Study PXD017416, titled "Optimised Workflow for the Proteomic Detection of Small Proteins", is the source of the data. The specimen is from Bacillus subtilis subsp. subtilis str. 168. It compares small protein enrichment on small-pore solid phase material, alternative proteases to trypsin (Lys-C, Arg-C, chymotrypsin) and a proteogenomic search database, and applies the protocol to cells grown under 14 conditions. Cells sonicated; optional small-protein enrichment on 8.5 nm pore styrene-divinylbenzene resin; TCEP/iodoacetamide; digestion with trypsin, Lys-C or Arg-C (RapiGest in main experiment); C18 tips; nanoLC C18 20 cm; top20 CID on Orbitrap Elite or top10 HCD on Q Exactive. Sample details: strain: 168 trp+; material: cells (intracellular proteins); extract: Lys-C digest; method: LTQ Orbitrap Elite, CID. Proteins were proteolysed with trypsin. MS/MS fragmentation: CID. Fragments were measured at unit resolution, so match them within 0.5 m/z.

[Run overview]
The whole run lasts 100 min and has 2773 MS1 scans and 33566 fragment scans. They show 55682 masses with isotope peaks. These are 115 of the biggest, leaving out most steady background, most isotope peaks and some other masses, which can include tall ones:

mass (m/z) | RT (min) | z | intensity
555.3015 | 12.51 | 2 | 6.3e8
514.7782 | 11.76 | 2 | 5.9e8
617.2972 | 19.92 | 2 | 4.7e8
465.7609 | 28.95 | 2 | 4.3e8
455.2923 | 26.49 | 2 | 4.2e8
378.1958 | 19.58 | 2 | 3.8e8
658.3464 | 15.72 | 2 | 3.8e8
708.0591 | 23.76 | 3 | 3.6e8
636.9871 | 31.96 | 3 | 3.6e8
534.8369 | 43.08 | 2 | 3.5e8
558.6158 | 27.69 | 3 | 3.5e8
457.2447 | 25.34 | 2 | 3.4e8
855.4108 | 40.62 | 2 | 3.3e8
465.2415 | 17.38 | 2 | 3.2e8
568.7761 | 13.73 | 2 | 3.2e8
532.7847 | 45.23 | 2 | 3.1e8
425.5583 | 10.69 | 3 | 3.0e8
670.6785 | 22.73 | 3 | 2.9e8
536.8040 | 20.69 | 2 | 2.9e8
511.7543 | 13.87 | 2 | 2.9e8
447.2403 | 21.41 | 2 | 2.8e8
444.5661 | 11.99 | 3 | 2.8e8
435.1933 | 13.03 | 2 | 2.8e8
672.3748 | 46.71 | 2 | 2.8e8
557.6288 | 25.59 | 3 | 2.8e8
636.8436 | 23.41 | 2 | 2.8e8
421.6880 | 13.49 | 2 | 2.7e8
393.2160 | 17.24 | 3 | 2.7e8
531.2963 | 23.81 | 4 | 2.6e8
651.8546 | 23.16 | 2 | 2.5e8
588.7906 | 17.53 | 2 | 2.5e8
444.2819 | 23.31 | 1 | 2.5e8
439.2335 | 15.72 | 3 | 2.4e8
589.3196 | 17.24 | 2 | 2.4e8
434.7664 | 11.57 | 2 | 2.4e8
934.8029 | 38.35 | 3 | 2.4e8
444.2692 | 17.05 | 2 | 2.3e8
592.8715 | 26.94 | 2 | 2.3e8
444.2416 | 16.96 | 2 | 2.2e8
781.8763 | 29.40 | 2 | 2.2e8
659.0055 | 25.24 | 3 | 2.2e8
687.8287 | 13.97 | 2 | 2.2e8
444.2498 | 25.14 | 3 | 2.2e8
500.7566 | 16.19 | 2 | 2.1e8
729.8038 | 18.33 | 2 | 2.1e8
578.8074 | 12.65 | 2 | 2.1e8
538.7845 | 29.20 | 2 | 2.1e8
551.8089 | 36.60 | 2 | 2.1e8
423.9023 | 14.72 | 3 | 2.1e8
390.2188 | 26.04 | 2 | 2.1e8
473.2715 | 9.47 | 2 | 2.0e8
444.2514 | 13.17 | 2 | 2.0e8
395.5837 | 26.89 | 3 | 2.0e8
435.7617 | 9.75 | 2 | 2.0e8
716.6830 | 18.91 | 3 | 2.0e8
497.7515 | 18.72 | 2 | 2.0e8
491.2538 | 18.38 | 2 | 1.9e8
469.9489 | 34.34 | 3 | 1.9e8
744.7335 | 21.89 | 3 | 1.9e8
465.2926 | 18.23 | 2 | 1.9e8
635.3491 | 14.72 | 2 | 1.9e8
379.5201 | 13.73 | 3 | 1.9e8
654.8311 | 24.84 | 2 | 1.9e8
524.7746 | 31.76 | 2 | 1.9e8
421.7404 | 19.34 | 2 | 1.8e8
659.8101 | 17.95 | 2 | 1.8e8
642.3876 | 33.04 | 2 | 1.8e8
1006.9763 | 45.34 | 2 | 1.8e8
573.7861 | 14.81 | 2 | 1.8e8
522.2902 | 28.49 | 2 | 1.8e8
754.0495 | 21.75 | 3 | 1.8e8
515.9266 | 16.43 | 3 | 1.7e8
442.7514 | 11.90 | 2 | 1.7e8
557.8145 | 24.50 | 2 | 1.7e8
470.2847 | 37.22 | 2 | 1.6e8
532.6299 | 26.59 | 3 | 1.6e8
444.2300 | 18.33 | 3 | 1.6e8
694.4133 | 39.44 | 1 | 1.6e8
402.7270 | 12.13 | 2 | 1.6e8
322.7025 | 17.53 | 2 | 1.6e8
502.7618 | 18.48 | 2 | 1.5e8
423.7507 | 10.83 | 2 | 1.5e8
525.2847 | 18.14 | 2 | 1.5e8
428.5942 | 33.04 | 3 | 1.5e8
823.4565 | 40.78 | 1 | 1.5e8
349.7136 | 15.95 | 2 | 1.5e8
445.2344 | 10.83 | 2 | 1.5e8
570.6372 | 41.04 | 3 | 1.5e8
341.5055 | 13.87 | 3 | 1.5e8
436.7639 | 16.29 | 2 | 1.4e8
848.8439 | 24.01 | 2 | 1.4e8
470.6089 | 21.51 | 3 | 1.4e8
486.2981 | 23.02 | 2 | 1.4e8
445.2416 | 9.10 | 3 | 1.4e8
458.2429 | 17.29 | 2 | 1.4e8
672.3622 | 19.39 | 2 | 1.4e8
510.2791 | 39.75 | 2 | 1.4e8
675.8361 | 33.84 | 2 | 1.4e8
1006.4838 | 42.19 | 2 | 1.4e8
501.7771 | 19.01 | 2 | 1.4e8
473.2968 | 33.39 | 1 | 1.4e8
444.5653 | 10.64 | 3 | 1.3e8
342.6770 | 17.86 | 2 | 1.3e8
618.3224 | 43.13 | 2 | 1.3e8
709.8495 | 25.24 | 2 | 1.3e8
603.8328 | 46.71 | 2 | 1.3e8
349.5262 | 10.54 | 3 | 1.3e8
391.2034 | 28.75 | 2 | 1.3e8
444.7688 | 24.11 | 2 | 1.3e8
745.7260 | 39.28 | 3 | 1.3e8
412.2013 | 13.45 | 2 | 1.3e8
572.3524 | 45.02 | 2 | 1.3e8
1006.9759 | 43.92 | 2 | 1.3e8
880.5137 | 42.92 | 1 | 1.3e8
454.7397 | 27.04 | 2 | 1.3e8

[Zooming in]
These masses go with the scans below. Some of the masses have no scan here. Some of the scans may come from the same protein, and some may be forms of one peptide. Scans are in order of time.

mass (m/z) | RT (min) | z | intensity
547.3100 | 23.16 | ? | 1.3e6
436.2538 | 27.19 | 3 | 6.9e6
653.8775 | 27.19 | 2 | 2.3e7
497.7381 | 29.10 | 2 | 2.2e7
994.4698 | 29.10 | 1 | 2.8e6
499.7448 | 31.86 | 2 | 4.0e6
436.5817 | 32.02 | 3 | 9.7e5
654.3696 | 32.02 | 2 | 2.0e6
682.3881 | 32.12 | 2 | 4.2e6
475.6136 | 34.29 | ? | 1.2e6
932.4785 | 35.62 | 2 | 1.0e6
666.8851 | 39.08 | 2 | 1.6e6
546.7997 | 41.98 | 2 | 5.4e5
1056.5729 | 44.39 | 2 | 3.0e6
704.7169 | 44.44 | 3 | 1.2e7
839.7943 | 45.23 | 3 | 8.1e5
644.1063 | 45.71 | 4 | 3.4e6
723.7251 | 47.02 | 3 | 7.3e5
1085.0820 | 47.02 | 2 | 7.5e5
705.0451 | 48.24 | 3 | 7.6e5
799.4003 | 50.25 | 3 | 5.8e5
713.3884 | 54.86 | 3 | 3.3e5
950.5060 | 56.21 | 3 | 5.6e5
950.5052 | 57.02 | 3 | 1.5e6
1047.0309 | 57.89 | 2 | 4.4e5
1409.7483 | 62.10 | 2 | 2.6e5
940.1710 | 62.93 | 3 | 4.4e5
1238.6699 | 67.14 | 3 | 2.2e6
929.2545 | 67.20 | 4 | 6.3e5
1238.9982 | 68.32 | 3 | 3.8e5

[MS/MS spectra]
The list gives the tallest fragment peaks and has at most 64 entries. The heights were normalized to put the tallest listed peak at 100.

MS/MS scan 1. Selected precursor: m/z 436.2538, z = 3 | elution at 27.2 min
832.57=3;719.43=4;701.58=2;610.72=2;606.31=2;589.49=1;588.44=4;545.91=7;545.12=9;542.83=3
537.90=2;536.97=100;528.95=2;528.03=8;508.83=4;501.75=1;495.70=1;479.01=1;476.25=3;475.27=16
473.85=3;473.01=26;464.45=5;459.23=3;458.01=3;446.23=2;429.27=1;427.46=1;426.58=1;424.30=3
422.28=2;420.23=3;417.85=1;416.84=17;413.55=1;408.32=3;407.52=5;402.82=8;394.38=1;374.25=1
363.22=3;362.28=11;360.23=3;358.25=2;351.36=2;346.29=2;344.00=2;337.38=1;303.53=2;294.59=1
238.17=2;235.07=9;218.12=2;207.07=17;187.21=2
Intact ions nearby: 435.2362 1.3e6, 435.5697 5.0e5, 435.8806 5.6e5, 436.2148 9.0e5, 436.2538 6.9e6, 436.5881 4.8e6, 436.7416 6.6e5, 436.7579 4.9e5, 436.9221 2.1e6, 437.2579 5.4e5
Fragment ions:
362.28 y4
475.27 y5 +L
588.44 y6 +L
473.01 y9²⁺ +SRL
536.97 y10²⁺ +Q
235.07 b2 +SF
363.22 b3 +Q
719.43 b6 +SRL
360.23 b6²⁺
832.57 b7 +L
416.84 b7²⁺
207.07 a2
422.28 a4
476.25 y5 isotope
589.49 y6 isotope
Sequence: SFQSRLLLGTGK (secure)

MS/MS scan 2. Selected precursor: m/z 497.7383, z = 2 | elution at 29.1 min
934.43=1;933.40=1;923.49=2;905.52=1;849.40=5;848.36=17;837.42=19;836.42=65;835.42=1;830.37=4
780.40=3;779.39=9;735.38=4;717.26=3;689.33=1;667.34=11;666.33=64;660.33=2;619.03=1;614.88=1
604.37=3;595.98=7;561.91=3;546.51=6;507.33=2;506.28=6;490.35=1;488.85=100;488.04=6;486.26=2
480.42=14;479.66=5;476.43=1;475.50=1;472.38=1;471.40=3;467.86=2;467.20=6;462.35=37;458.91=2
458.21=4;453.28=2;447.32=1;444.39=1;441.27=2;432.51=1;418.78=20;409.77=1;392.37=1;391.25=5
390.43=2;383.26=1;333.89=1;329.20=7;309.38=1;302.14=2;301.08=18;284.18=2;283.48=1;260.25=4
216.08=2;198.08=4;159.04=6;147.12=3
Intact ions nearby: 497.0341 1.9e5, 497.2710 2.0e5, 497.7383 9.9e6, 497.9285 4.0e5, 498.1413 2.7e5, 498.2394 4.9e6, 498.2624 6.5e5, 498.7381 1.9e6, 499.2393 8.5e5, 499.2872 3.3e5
Fragment ions:
147.12 y1 +K
260.25 y2 +I
391.25 y3 +M
506.28 y4 +D
666.33 y5 +C[Carbamidomethyl]
779.39 y6 +L
836.42 y7 +G
418.78 y7²⁺
923.49 y8 +S
462.35 y8²⁺
159.04 b2 +AS
216.08 b3 +G
329.20 b4 +L
604.37 b6 +C[Carbamidomethyl]D
735.38 b7 +M
848.36 b8 +I
198.08 b3-H2O
717.26 b7-H2O
830.37 b8-H2O
488.85 prec-H2O²⁺
392.37 y3 isotope
507.33 y4 isotope
667.34 y5 isotope
780.40 y6 isotope
837.42 y7 isotope
849.40 b8 isotope
Sequence: ASGLC[Carbamidomethyl]DMIK (secure)

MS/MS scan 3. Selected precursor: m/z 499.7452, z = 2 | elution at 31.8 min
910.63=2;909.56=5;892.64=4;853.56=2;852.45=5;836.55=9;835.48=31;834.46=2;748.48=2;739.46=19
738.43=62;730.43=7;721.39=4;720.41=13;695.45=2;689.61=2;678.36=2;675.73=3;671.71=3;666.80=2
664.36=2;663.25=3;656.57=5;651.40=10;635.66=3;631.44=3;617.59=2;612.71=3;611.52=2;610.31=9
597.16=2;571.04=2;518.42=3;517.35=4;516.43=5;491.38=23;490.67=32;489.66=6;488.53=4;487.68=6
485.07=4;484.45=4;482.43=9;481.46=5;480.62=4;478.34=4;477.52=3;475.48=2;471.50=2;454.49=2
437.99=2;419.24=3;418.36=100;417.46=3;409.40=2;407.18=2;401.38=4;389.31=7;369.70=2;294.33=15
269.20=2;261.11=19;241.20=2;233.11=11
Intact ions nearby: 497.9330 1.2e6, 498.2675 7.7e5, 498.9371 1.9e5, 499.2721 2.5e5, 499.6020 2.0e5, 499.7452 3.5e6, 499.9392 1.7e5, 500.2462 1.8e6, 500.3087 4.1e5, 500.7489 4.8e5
Fragment ions:
389.31 y3 +IQ[Deamidated]K
651.40 y5 +FD
738.43 y6 +S
835.48 y7 +P
418.36 y7²⁺
261.11 b2 +YP
610.31 b5 +SFD
852.45 b7 +IQ[Deamidated]
720.41 y6-H2O
834.46 b7-H2O
233.11 a2
490.67 prec-H2O²⁺
739.46 y6 isotope
836.55 y7 isotope
853.56 b7 isotope
Sequence: YPSFDIQ[Deamidated]K (secure)

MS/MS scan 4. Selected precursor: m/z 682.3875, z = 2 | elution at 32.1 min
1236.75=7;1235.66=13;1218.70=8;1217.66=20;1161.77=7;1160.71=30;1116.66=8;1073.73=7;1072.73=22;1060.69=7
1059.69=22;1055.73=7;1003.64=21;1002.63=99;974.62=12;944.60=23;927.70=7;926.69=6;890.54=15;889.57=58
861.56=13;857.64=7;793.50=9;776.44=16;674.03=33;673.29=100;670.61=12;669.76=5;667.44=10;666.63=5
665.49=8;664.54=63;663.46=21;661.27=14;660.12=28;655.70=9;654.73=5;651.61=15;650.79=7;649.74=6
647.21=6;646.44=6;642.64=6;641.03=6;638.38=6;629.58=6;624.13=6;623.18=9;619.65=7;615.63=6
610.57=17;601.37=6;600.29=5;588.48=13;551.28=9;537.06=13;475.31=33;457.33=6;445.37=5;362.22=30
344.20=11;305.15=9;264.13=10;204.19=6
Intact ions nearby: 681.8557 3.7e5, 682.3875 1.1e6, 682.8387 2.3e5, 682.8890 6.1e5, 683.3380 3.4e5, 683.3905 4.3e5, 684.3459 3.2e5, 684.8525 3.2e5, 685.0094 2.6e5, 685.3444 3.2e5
Compared with scan 1, the neutral mass is about 57.02 Da heavier. The peaks in common include that scan's y4, y5, y6 and y10²⁺. Moved by the same mass: that scan's b6 to 776.44, b7 to 889.57.
Fragment ions:
204.19 y2 +GK
305.15 y3 +T
362.22 y4 +G
475.31 y5 +L
588.48 y6 +L
857.64 y8 +RL
944.60 y9 +S
1072.73 y10 +Q
537.06 y10²⁺
610.57 y11²⁺ +F
663.46 b5
776.44 b6 +L
889.57 b7 +L
1002.63 b8 +L
1059.69 b9 +G
1160.71 b10 +T
1217.66 b11 +G
344.20 y4-H2O
457.33 y5-H2O
926.69 y9-H2O
927.70 y9-NH3
1055.73 y10-NH3
646.44 b5-NH3
264.13 a2
861.56 a7
974.62 a8
673.29 prec-H2O²⁺
890.54 b7 isotope
1003.64 b8 isotope
1060.69 b9 isotope
1073.73 y10 isotope
1161.77 b10 isotope
1218.70 b11 isotope
Sequence: [Carbamidomethyl]-SFQSRLLLGTGK (favoured)

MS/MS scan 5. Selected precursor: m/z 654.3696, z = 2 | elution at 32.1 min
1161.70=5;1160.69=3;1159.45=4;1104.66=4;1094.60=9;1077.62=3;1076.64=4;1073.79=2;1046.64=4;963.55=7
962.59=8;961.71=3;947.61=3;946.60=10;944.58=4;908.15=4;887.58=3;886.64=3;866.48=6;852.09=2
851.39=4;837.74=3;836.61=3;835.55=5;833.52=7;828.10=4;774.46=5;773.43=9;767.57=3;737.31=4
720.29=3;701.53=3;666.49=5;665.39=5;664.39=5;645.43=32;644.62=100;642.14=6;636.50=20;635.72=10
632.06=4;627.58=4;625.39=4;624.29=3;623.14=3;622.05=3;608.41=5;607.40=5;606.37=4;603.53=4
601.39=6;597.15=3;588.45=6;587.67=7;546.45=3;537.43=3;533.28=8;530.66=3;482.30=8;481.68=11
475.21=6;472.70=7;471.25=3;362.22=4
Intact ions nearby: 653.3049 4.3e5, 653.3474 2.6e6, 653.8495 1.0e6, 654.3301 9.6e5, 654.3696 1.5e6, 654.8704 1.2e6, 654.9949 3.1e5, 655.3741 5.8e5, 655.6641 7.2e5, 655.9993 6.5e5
Fragment ions:
362.22 y4
701.53 y7 +LLL
944.58 y9 +SR
1073.79 y10 +Q[Deamidated]
607.40 b5
833.52 b7 +LL
946.60 b8 +L
1104.66 b10 +GT
1161.70 b11 +G
1076.64 a10
947.61 b8 isotope
Sequence: SFQ[Deamidated]SRLLLGTGK (secure)

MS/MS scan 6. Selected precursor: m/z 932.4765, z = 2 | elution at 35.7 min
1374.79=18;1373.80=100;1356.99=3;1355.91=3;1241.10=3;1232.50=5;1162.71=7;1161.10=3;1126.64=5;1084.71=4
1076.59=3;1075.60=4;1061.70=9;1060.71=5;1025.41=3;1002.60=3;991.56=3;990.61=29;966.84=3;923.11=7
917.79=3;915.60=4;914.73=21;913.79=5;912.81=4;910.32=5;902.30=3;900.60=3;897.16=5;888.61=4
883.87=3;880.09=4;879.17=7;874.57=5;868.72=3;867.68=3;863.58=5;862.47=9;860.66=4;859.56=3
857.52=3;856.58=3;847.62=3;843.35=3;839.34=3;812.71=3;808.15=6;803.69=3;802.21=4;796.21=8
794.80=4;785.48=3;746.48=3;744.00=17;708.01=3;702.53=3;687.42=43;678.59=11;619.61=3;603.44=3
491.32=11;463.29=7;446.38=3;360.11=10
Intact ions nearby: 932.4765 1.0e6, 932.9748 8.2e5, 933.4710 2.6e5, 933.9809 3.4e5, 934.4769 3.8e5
Fragment ions:
603.44 y5
862.47 y8 +STA
990.61 y10 +GA
1061.70 y11 +A
1373.80 y14 +PNT
687.42 y14²⁺
744.00 y15²⁺ +L
491.32 b4
702.53 b6 +PN
803.69 b7 +T
874.57 b8 +A
1002.60 b10 +GA
678.59 y14-H2O²⁺
785.48 b7-H2O
856.58 b8-H2O
857.52 b8-NH3
863.58 y8 isotope
991.56 y10 isotope
1374.79 y14 isotope
Sequence: YTLLPNTAGASTAEEAVR (probable)

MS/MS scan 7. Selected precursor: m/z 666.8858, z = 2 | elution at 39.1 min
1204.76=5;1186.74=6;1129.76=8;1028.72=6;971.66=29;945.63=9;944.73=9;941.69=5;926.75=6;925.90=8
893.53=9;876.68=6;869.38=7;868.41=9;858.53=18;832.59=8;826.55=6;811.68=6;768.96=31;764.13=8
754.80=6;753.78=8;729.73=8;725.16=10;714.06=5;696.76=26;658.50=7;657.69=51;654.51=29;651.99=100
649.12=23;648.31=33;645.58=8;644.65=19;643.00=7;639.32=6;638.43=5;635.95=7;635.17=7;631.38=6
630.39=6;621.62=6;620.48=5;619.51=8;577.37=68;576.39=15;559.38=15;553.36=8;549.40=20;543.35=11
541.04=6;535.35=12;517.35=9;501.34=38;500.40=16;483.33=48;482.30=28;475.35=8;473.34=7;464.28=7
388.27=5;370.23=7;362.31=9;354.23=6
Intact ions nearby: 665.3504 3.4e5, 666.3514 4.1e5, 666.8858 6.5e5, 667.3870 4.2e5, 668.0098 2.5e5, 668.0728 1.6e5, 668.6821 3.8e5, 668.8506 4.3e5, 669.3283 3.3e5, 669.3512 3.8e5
Fragment ions: -
Sequence: no confident match

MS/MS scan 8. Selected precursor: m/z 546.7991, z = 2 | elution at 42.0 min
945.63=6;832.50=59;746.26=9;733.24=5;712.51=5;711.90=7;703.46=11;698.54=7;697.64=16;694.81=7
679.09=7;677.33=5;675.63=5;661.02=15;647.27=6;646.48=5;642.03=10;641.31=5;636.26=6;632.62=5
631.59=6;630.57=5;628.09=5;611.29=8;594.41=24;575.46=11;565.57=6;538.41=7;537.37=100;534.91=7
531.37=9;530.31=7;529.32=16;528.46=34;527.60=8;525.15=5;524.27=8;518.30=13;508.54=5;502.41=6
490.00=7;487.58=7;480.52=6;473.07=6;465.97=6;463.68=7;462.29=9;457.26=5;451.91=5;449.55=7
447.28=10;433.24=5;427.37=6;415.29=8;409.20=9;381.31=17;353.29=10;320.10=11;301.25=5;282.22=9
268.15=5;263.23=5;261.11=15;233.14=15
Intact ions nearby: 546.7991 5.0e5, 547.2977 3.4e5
Fragment ions:
462.29 y4
575.46 y5 +L
703.46 y6 +Q
832.50 y7 +E
945.63 y8 +L
261.11 b2 +FL
518.30 b4 +EQ
746.26 b6 +LD
233.14 a2
537.37 prec-H2O²⁺
Sequence: FLEQLDLSK (secure)

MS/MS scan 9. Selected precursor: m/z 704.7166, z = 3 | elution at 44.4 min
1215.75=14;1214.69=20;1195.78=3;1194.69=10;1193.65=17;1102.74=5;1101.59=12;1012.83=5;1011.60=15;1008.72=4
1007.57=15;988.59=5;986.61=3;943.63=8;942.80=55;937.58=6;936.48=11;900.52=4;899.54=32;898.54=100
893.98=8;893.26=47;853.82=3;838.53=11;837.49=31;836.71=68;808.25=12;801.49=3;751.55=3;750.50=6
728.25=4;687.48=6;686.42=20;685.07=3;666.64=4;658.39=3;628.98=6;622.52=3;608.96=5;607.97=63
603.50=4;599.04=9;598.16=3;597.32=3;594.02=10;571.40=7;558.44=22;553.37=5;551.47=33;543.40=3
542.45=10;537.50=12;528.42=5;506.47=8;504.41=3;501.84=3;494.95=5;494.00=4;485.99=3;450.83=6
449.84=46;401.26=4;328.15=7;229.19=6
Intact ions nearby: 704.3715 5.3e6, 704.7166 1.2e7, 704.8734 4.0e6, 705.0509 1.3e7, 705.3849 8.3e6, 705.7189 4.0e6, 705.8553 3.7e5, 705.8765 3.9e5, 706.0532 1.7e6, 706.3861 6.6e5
Fragment ions:
686.42 y6
801.49 y7 +D
401.26 y7²⁺
898.54 y8 +P
449.84 y8²⁺
1011.60 y9 +L
506.47 y9²⁺
808.25 y14²⁺
836.71 y15²⁺ +G
893.26 y16²⁺ +I
942.80 y17²⁺ +V
229.19 b2 +VE
328.15 b3 +V
658.39 b6 +IGC[Carbamidomethyl]
988.59 b9 +SRS
494.95 b9²⁺
1101.59 b10 +L
551.47 b10²⁺
1214.69 b11 +L
607.97 b11²⁺
571.40 y5-H2O
1193.65 y11-H2O
597.32 y11-H2O²⁺
542.45 b10-H2O²⁺
599.04 b11-H2O²⁺
687.48 y6 isotope
899.54 y8 isotope
1102.74 b10 isotope
1194.69 y11-H2O isotope
1215.75 b11 isotope
Sequence: VEVIGC[Carbamidomethyl]SRSLLPDPVETLK (secure)

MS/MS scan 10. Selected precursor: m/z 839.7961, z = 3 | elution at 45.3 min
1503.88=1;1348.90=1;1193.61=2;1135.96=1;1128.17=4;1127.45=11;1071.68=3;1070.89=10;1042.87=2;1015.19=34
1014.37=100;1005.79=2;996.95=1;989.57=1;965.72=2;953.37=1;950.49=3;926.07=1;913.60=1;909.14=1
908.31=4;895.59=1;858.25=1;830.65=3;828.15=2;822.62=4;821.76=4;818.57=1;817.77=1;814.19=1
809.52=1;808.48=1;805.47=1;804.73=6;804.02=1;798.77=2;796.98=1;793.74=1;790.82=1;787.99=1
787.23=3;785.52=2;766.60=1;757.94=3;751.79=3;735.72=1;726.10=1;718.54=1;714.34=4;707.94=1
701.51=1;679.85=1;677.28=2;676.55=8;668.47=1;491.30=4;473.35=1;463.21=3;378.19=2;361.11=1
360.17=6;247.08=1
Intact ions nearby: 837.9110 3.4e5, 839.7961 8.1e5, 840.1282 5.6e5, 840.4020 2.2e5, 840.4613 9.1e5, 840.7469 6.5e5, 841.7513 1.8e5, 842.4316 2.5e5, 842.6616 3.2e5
Fragment ions:
757.94 y14²⁺
908.31 y18²⁺
965.72 y19²⁺ +N[Deamidated]
1014.37 y20²⁺ +P
676.55 y20³⁺
1070.89 y21²⁺ +L
1127.45 y22²⁺ +L
378.19 b3 +YTL
491.30 b4 +L
360.17 b3-H2O
463.21 a4
361.11 b3-H2O isotope
Sequence: YTLLPN[Deamidated]TAGASTAEEAVRIARLAK (outside chance)

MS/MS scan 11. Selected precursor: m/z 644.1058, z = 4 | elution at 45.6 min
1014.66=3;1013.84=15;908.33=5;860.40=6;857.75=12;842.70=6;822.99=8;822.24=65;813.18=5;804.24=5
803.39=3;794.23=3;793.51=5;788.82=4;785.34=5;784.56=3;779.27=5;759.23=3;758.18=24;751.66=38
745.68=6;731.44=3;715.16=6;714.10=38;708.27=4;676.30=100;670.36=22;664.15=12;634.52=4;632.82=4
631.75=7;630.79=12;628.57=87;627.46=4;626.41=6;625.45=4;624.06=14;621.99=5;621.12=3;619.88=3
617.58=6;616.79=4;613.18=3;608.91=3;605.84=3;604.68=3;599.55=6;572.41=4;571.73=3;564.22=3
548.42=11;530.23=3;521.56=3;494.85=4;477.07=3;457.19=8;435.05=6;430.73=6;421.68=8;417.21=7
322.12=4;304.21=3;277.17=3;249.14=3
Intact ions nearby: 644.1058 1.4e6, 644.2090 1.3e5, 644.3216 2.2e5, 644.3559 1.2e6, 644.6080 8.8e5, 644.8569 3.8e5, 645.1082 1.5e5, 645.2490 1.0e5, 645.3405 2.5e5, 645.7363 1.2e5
Fragment ions:
628.57 y11²⁺
664.15 y12²⁺ +A
758.18 y14²⁺ +ST
793.51 y15²⁺ +A
822.24 y16²⁺ +G
857.75 y17²⁺ +A
1013.84 y20²⁺ +PNT
676.30 y20³⁺
751.66 y22³⁺ +LL
322.12 b2 +[Carbamidomethyl]-YT
435.05 b3 +L
860.40 b7
624.06 b12²⁺
417.21 b3-H2O
548.42 b4 or y16³⁺
670.36 y20-H2O³⁺ or y20-NH3³⁺
714.10 y21³⁺ or y13²⁺
Sequence: [Carbamidomethyl]-YTLLPNTAGASTAEEAVRIARLAK (favoured)

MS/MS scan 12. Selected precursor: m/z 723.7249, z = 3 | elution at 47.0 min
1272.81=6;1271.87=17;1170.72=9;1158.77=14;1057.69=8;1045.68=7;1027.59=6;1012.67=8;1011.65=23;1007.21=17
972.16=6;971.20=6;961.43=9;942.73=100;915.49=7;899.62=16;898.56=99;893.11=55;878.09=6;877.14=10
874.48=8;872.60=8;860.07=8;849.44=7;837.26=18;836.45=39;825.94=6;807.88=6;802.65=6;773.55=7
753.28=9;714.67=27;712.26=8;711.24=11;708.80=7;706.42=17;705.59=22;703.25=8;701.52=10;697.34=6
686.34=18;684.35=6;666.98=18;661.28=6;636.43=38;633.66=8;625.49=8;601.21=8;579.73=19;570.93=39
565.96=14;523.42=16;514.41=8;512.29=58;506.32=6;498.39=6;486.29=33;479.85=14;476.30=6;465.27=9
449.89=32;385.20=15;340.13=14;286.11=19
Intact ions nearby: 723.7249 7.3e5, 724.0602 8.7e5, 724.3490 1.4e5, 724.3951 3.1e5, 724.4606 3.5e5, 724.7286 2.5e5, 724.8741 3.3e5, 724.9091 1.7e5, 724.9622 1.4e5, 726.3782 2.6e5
Compared with scan 9, this peptide measures about 57.02 Da heavier. The peaks in common include scan 9's y8, y8²⁺, y9, y9²⁺, y14²⁺, y15²⁺, y16²⁺ and y17²⁺. Shifted by that mass, divided by the ion's charge: scan 9's b2 to 286.11, b3 to 385.20, b9 to 1045.68, b9²⁺ to 523.42, b10 to 1158.77.
Fragment ions:
686.34 y6
898.56 y8 +PD
449.89 y8²⁺
1011.65 y9 +L
506.32 y9²⁺
684.35 y12²⁺ +RSL
807.88 y14²⁺ +C[Carbamidomethyl]S
836.45 y15²⁺ +G
893.11 y16²⁺ +I
942.73 y17²⁺ +V
1007.21 y18²⁺ +E
286.11 b2 +[Carbamidomethyl]-VE
385.20 b3 +V
498.39 b4 +I
802.65 b7 +GC[Carbamidomethyl]S
1045.68 b9 +RS
523.42 b9²⁺
1158.77 b10 +L
579.73 b10²⁺
1271.87 b11 +L
636.43 b11²⁺
697.34 b6-H2O
1027.59 b9-H2O
514.41 b9-H2O²⁺
570.93 b10-H2O²⁺
479.85 b8²⁺ or y13-H2O³⁺
899.62 y8 isotope
1012.67 y9 isotope
1272.81 b11 isotope
Sequence: [Carbamidomethyl]-VEVIGC[Carbamidomethyl]SRSLLPDPVETLK (favoured); alternatively VE[Carbamidomethyl]VIGC[Carbamidomethyl]SRSLLPDPVETLK (outside chance)
The fragments leave the site open.

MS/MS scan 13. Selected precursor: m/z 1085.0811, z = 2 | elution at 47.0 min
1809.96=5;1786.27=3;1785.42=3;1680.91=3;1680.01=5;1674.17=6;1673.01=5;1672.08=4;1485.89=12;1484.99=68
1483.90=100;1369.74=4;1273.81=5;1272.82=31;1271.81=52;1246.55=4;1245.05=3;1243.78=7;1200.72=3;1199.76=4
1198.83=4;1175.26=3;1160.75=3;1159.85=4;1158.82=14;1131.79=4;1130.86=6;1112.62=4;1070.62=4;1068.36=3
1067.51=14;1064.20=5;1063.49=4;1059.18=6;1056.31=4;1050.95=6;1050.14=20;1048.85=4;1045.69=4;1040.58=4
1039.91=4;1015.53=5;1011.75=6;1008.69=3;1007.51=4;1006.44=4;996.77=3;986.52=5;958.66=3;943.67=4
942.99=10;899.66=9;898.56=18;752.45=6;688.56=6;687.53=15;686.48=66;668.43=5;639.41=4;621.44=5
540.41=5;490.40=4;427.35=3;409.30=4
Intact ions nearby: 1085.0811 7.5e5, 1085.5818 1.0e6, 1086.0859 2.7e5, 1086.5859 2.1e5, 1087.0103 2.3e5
Compared with scan 9, this peptide measures about 57.02 Da heavier. Recurring here: scan 9's y6, y8, y9 and y17²⁺. Moved by the same mass: that scan's b9 to 1045.69, b10 to 1158.82, b11 to 1271.81.
Fragment ions:
490.40 y4
686.48 y6 +PV
898.56 y8 +PD
1011.75 y9 +L
1672.08 y15
942.99 y17²⁺ +VI
958.66 b8
1045.69 b9 +S
1158.82 b10 +L
1271.81 b11 +L
1483.90 b13 +PD
1680.01 b15 +PV
668.43 y6-H2O
1243.78 a11
687.53 y6 isotope
899.66 y8 isotope
1159.85 b10 isotope
1272.82 b11 isotope
1484.99 b13 isotope
1680.91 b15 isotope
Sequence: [Carbamidomethyl]-VEVIGC[Carbamidomethyl]SRSLLPDPVETLK (probable)

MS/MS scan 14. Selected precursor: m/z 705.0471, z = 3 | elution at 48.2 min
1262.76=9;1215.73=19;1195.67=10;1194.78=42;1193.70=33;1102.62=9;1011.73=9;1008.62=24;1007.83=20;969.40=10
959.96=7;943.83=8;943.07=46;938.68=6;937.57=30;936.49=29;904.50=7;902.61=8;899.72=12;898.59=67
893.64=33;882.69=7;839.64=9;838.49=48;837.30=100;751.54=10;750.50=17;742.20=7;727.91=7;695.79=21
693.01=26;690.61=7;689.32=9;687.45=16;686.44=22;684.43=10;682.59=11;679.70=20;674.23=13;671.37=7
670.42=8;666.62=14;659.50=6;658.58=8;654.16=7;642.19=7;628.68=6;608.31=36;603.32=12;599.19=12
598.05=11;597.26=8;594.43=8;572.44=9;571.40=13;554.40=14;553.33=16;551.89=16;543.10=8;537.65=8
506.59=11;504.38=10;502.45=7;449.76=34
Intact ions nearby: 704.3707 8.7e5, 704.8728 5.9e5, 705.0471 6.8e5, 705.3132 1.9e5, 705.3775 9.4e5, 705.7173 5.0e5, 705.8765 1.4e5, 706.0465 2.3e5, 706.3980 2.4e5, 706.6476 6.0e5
Fragment ions:
686.44 y6
898.59 y8 +PD
449.76 y8²⁺
1011.73 y9 +L
506.59 y9²⁺
837.30 y15²⁺
893.64 y16²⁺ +I
943.07 y17²⁺ +V
1007.83 y18²⁺ +E
658.58 b6
902.61 b8 +SR[Deamidated]
1102.62 b10 +SL
551.89 b10²⁺
1215.73 b11 +L
608.31 b11²⁺
571.40 y5-H2O
899.72 y8 isotope
Sequence: VEVIGC[Carbamidomethyl]SR[Deamidated]SLLPDPVETLK (outside chance)

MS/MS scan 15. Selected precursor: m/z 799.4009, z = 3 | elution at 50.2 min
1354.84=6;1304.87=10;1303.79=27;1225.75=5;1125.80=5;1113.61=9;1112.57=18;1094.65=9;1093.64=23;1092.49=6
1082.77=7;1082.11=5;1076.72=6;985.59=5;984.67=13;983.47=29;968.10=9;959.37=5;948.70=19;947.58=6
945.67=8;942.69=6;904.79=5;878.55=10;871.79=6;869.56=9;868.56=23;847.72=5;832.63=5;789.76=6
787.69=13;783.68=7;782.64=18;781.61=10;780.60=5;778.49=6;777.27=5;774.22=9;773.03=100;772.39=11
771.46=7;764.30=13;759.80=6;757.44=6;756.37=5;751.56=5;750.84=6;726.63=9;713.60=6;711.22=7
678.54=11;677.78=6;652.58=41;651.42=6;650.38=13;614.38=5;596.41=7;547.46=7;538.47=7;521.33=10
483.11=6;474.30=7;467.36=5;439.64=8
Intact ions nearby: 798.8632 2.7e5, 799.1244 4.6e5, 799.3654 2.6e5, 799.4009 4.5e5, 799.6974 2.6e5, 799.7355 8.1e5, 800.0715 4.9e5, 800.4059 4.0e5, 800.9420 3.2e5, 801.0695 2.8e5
Fragment ions:
832.63 y7
945.67 y8 +L
1303.79 y11 +PNF
652.58 y11²⁺
678.54 b5
878.55 b7 +EA
1093.64 b9 +SQ
726.63 b12²⁺ +PNF
847.72 b14²⁺ +LE
968.10 b16²⁺ +QL
1082.11 b18²⁺ +DL
1125.80 b19²⁺ +S
947.58 b8-H2O
1094.65 b9 isotope
1304.87 y11 isotope
Sequence: RM[Oxidation]NIFEASQPNFLEQLDLSK (secure)

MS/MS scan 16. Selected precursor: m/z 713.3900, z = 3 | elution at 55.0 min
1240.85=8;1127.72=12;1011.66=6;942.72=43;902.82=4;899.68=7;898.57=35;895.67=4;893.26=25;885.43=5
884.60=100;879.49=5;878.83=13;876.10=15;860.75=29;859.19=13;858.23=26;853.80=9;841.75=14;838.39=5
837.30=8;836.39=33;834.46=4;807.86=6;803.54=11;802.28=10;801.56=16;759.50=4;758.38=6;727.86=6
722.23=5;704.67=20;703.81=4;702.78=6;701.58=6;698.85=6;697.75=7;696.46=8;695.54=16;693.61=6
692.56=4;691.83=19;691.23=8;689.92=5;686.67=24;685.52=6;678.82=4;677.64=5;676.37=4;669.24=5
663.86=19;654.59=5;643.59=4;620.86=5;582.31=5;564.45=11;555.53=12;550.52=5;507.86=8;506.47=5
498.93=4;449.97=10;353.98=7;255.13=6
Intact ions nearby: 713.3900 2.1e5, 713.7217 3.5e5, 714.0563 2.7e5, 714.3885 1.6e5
Compared with scan 9, this peptide measures about 26.02 Da heavier. Shared peaks include scan 9's y6, y7, y8, y8²⁺, y9, y15²⁺, y16²⁺ and y17²⁺. Shifted by that mass, divided by the ion's charge: that scan's b2 to 255.13, b9²⁺ to 507.86, b10 to 1127.72, b10²⁺ to 564.45, b11 to 1240.85.
Fragment ions:
686.67 y6
801.56 y7 +D
898.57 y8 +P
449.97 y8²⁺
1011.66 y9 +L
836.39 y15²⁺
893.26 y16²⁺ +I
942.72 y17²⁺ +V
255.13 b2 +[Delta:H(2)C(2)]-VE
507.86 b9²⁺
1127.72 b10 +L
564.45 b10²⁺
1240.85 b11 +L
620.86 b11²⁺
555.53 b10-H2O²⁺
899.68 y8 isotope
Sequence: [Delta:H(2)C(2)]-VEVIGC[Carbamidomethyl]SRSLLPDPVETLK (favoured)

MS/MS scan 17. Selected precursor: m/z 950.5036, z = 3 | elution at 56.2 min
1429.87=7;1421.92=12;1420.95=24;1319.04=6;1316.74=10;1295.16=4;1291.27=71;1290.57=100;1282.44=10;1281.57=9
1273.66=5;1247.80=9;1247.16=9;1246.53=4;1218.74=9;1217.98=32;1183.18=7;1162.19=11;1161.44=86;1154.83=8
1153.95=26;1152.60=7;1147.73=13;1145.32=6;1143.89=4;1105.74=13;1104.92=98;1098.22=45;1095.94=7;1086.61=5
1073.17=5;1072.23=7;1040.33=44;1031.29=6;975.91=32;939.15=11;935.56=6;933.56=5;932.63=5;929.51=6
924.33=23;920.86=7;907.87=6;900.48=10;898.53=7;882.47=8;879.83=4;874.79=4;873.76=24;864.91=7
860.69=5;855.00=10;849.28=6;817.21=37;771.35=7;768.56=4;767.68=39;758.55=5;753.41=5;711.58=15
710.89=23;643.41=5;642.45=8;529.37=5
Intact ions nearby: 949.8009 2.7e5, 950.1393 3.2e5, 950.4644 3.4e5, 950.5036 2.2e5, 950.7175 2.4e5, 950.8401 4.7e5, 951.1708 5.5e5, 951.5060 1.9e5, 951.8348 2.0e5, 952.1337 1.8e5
Fragment ions:
1420.95 y12
710.89 y12²⁺
767.68 y13²⁺ +L
817.21 y14²⁺ +V
873.76 y15²⁺ +I
975.91 y17²⁺ +GF
1040.33 y18²⁺ +E
1104.92 y19²⁺ +E
1161.44 y20²⁺ +L
1217.98 y21²⁺ +L
855.00 y22³⁺ +Q
529.37 b5
642.45 b6 +L
900.48 b8 +EE
1316.74 b12
1429.87 b13 +L
1086.61 b10-H2O
643.41 b6 isotope
1421.92 y12 isotope
Sequence: ASEQLLEEGFIVLPYTSD[Carbamidomethyl]DVVLARK (outside chance); alternatively ASEQLLEEGFIVLPYTSDD[Carbamidomethyl]VVLARK (outside chance)
The fragments leave the site open.

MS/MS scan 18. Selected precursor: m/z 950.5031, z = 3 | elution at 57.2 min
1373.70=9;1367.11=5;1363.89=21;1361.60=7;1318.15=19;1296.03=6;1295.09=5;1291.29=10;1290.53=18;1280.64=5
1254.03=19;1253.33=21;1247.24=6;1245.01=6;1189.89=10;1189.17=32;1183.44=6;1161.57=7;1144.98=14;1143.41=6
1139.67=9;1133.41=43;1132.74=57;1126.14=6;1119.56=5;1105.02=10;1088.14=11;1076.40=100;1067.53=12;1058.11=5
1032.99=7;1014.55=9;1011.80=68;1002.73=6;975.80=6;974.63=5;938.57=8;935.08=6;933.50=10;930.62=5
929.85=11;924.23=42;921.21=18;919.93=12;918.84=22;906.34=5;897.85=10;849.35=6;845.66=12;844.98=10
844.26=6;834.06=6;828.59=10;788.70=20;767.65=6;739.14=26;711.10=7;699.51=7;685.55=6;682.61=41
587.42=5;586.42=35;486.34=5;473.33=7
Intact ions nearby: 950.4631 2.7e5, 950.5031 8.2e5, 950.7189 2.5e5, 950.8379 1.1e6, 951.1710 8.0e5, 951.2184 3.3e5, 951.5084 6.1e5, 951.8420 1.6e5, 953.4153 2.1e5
Fragment ions:
685.55 y6
1002.73 y9 +SDD
1363.89 y12 +PYT
682.61 y12²⁺
739.14 y13²⁺ +L
788.70 y14²⁺ +V
844.98 y15²⁺ +I
918.84 y16²⁺ +F
1011.80 y18²⁺ +EG
1076.40 y19²⁺ +E
1189.17 y21²⁺ +LL
1253.33 y22²⁺ +Q
1318.15 y23²⁺ +E
1361.60 y24²⁺ +S
473.33 b4
699.51 b6 +LL
828.59 b7 +E
1014.55 b9 +EG
1161.57 b10 +F
1373.70 b12 +IV
586.42 b5 or y5
1132.74 y20²⁺ or b20²⁺
Sequence: [Carbamidomethyl]-ASEQLLEEGFIVLPYTSDDVVLARK (uncertain); alternatively ASE[Carbamidomethyl]QLLEEGFIVLPYTSDDVVLARK (outside chance)
The fragments leave the site open.

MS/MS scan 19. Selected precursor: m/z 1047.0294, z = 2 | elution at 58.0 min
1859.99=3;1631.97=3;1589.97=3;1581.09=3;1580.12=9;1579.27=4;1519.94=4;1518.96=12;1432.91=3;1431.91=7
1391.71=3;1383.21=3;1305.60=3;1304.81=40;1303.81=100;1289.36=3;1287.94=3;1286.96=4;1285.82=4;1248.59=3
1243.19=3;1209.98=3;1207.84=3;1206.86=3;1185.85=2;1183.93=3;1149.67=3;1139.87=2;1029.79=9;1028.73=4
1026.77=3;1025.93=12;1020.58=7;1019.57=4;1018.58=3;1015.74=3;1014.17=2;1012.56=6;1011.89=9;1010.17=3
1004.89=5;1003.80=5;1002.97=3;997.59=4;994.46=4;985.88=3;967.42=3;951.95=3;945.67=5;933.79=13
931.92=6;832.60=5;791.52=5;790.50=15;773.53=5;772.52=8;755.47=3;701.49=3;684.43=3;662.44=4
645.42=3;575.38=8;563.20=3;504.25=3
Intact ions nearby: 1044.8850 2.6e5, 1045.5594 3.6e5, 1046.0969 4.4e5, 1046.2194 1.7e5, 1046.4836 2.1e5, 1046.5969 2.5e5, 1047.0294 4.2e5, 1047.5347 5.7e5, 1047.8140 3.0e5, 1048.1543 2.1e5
Compared with scan 15, this peptide measures about 303.14 Da lighter. Recurring here: that scan's y7, y8 and y11. Shifted by that mass: that scan's b9 to 790.50 (b7 here).
Fragment ions:
832.60 y7
945.67 y8 +L
1206.86 y10 +NF
1303.81 y11 +P
1431.91 y12 +Q
1518.96 y13 +S
1589.97 y14 +A
933.79 y16²⁺ +FE
504.25 b4
662.44 b6 +AS
790.50 b7 +Q
1631.97 b14
1859.99 b16 +DL
1285.82 y11-H2O
645.42 b6-NH3
772.52 b7-H2O
791.52 b7 isotope
1304.81 y11 isotope
1432.91 y12 isotope
1519.94 y13 isotope
Sequence: NIFEASQPNFLEQLDLSK (secure)

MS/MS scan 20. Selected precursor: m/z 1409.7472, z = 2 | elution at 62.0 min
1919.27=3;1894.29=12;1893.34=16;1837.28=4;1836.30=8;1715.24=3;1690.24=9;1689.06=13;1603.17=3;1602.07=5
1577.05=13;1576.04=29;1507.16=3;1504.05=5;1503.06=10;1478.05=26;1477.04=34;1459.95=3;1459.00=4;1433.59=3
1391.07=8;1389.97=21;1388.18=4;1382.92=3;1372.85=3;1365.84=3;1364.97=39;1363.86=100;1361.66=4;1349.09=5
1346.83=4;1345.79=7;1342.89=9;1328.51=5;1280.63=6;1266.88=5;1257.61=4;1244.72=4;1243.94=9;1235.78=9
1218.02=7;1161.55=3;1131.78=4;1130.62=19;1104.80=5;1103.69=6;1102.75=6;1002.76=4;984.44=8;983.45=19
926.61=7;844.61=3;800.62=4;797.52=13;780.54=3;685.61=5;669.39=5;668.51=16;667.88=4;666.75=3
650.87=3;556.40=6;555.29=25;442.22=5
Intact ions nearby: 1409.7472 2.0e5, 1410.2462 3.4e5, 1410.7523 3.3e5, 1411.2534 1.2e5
Fragment ions:
685.61 y6
800.62 y7 +D
1002.76 y9 +SD
1103.69 y10 +T
1266.88 y11 +Y
1363.86 y12 +P
1477.04 y13 +L
1576.04 y14 +V
1689.06 y15 +I
1836.30 y16 +F
1893.34 y17 +G
442.22 b4
555.29 b5 +L
668.51 b6 +L
797.52 b7 +E
926.61 b8 +E
983.45 b9 +G
1130.62 b10 +F
1243.94 b11 +I
1342.89 b12 +V
1345.79 y12-H2O
1459.00 y13-H2O
780.54 b7-NH3
1102.75 a10
556.40 b5 isotope
669.39 b6 isotope
984.44 b9 isotope
1104.80 y10 isotope
1131.78 b10 isotope
1364.97 y12 isotope
1478.05 y13 isotope
1577.05 y14 isotope
1690.24 y15 isotope
1837.28 y16 isotope
1894.29 y17 isotope
Sequence: [Delta:H(2)C(2)]-ASEQLLEEGFIVLPYTSDDVVLARK (probable)

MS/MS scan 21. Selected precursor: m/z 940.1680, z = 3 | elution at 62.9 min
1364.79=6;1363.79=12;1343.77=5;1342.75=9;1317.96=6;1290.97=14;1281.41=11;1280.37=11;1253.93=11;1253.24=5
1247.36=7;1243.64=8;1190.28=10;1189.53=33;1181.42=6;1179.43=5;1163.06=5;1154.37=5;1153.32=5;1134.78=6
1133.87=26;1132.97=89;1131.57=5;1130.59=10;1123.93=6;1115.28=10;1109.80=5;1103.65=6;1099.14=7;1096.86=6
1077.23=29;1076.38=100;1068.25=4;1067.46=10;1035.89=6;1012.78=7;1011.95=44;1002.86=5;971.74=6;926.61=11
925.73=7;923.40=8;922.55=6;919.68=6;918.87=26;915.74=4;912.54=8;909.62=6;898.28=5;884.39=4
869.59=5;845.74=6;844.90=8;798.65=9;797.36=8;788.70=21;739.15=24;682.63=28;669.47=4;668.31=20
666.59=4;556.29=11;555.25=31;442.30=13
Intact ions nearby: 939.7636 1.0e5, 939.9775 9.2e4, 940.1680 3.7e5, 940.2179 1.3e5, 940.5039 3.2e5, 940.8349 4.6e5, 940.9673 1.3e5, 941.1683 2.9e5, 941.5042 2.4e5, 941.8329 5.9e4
The same neutral mass as scan 20, at another charge. The peaks in common include that scan's b6, b7, b8, b10, b11, b12, y10 and y12.
Fragment ions:
915.74 y8
1103.65 y10 +TS
1363.79 y12 +PY
682.63 y12²⁺
739.15 y13²⁺ +L
788.70 y14²⁺ +V
918.87 y16²⁺ +FI
1011.95 y18²⁺ +EG
1076.38 y19²⁺ +E
1132.97 y20²⁺ +L
1189.53 y21²⁺ +L
1253.24 y22²⁺ +Q
1317.96 y23²⁺ +E
442.30 b4
555.25 b5 +L
668.31 b6 +L
797.36 b7 +E
926.61 b8 +E
1130.59 b10 +GF
1243.64 b11 +I
1342.75 b12 +V
1067.46 b19²⁺ or y19-H2O²⁺
556.29 b5 isotope
669.47 b6 isotope
1131.57 b10 isotope
1343.77 b12 isotope
1364.79 y12 isotope
Sequence: [Delta:H(2)C(2)]-ASEQLLEEGFIVLPYTSDDVVLARK (probable)

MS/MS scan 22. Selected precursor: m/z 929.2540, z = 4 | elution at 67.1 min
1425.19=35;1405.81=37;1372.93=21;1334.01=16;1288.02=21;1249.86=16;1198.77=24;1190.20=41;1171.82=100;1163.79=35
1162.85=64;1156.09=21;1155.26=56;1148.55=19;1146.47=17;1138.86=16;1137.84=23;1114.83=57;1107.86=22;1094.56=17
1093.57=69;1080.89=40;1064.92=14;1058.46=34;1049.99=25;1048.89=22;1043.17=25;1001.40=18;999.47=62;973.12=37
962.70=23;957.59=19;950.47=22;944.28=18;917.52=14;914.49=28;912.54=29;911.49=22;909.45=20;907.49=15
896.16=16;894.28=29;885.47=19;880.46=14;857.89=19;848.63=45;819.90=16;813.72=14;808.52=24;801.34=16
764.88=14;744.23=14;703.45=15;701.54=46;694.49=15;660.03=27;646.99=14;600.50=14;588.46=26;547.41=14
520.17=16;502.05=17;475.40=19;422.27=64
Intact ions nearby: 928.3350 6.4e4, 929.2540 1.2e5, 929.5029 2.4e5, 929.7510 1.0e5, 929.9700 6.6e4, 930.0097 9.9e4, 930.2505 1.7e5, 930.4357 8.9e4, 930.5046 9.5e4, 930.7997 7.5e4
Fragment ions:
475.40 y4
588.46 y5 +I
701.54 y6 +I
848.63 y7 +F
1162.85 y10 +NLS
1372.93 y12 +PL
744.23 y13²⁺ +N
1155.26 y22²⁺
1198.77 y23²⁺ +S
962.70 b9
1093.57 b10 +M
547.41 b10²⁺
660.03 b13²⁺ +PGA
1405.81 b14 +S
703.45 b14²⁺
808.52 b16²⁺ +PI
880.46 b18²⁺ +GS
973.12 b20²⁺ +GQ
1114.83 b23²⁺ +GIL
1171.82 b24²⁺ +N
1334.01 b27²⁺ +PLN
1058.46 b22²⁺ or y31³⁺
1094.56 b10 isotope
1163.79 y10 isotope
Sequence: LEELGVHAIMPGASPIGSGQGILNPLNLSFIIEQAK (secure)

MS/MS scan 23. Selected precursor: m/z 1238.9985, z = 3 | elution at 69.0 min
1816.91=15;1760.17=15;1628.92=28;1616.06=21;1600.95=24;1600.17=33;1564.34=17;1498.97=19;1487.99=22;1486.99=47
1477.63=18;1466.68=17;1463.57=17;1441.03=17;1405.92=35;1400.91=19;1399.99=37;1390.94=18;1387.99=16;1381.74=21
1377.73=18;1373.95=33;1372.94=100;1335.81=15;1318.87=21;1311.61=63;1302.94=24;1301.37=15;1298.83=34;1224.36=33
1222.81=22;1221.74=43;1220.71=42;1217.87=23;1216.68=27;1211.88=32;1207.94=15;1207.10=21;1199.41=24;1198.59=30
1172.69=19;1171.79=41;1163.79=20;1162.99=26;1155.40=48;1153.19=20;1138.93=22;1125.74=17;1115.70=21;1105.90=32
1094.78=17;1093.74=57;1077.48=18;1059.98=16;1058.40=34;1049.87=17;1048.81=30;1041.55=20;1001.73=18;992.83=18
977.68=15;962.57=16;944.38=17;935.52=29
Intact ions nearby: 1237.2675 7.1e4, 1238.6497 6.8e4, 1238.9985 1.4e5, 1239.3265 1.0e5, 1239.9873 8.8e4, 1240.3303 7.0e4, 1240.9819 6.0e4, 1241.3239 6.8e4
Fragment ions:
1048.81 y9
1372.94 y12 +PLN
1486.99 y13 +N
1600.17 y14 +L
1377.73 y27²⁺
1093.74 b10
1318.87 b13 +PGA
1405.92 b14 +S
1760.17 b18
1220.71 b25²⁺
1390.94 b28²⁺ +LNL
1211.88 b25-H2O²⁺
1498.97 b30-H2O²⁺
1616.06 b16 or y32²⁺
1049.87 y9 isotope
1094.78 b10 isotope
1373.95 y12 isotope
1487.99 y13 isotope
Sequence: LEELGVHAIMPGASPIGSGQ[Deamidated]GILNPLNLSFIIEQAK (outside chance); alternatively LEELGVHAIMPGASPIGSGQGILN[Deamidated]PLNLSFIIEQAK (outside chance); alternatively LEELGVHAIMPGASPIGSGQGILNPLN[Deamidated]LSFIIEQAK (outside chance); alternatively LEELGVHAIMPGASPIGSGQGILNPLNLSFIIEQAK selected as M+1 (outside chance)

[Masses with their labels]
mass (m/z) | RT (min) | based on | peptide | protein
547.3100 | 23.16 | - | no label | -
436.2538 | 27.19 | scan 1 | SFQSRLLLGTGK | thiG
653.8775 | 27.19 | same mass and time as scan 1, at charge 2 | SFQSRLLLGTGK | thiG
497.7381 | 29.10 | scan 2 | ASGLC[Carbamidomethyl]DMIK | thiG
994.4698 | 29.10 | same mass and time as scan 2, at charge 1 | ASGLC[Carbamidomethyl]DMIK | thiG
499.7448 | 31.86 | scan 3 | YPSFDIQ[Deamidated]K | thiG
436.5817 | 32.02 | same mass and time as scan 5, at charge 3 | SFQ[Deamidated]SRLLLGTGK | thiG
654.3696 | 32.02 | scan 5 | SFQ[Deamidated]SRLLLGTGK | thiG
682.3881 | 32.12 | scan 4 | [Carbamidomethyl]-SFQSRLLLGTGK (uncertain) | thiG, if the peptide is right
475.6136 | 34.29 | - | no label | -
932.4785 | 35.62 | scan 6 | YTLLPNTAGASTAEEAVR | thiG
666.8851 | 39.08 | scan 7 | no label | -
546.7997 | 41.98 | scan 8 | FLEQLDLSK | thiG
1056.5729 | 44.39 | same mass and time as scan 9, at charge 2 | VEVIGC[Carbamidomethyl]SRSLLPDPVETLK | thiG
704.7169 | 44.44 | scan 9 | VEVIGC[Carbamidomethyl]SRSLLPDPVETLK | thiG
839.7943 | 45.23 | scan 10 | YTLLPN[Deamidated]TAGASTAEEAVRIARLAK (only a guess) | thiG, if the peptide is right
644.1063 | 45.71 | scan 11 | [Carbamidomethyl]-YTLLPNTAGASTAEEAVRIARLAK (uncertain) | thiG, if the peptide is right
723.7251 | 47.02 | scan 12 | [Carbamidomethyl]-VEVIGC[Carbamidomethyl]SRSLLPDPVETLK (site uncertain) | thiG
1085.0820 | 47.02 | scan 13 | [Carbamidomethyl]-VEVIGC[Carbamidomethyl]SRSLLPDPVETLK | thiG
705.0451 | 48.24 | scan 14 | VEVIGC[Carbamidomethyl]SR[Deamidated]SLLPDPVETLK (only a guess) | thiG, if the peptide is right
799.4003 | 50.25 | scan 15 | RM[Oxidation]NIFEASQPNFLEQLDLSK | thiG
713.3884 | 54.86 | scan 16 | [Delta:H(2)C(2)]-VEVIGC[Carbamidomethyl]SRSLLPDPVETLK (uncertain) | thiG, if the peptide is right
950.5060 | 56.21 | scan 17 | ASEQLLEEGFIVLPYTSD[Carbamidomethyl]DVVLARK (only a guess) | thiG, if the peptide is right
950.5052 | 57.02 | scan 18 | [Carbamidomethyl]-ASEQLLEEGFIVLPYTSDDVVLARK (only a guess) | thiG, if the peptide is right
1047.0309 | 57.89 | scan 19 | NIFEASQPNFLEQLDLSK | thiG
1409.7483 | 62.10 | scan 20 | [Delta:H(2)C(2)]-ASEQLLEEGFIVLPYTSDDVVLARK | thiG
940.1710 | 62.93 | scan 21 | [Delta:H(2)C(2)]-ASEQLLEEGFIVLPYTSDDVVLARK | thiG
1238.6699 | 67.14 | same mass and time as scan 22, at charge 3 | LEELGVHAIMPGASPIGSGQGILNPLNLSFIIEQAK | thiG
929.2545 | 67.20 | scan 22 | LEELGVHAIMPGASPIGSGQGILNPLNLSFIIEQAK | thiG
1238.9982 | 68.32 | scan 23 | LEELGVHAIMPGASPIGSGQ[Deamidated]GILNPLNLSFIIEQAK (only a guess) | thiG, if the peptide is right

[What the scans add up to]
- Scans 1, 2, 3, 5, 6, 8, 9, 12, 13, 15, 19, 20, 21 and 22: 10 peptides of Thiazole synthase (thiG, O31618). These scans cover residues 10-29, 46-83 and 90-178 of its 256 residues. Scans 4, 10, 11, 14, 16, 17, 18 and 23 may belong here too.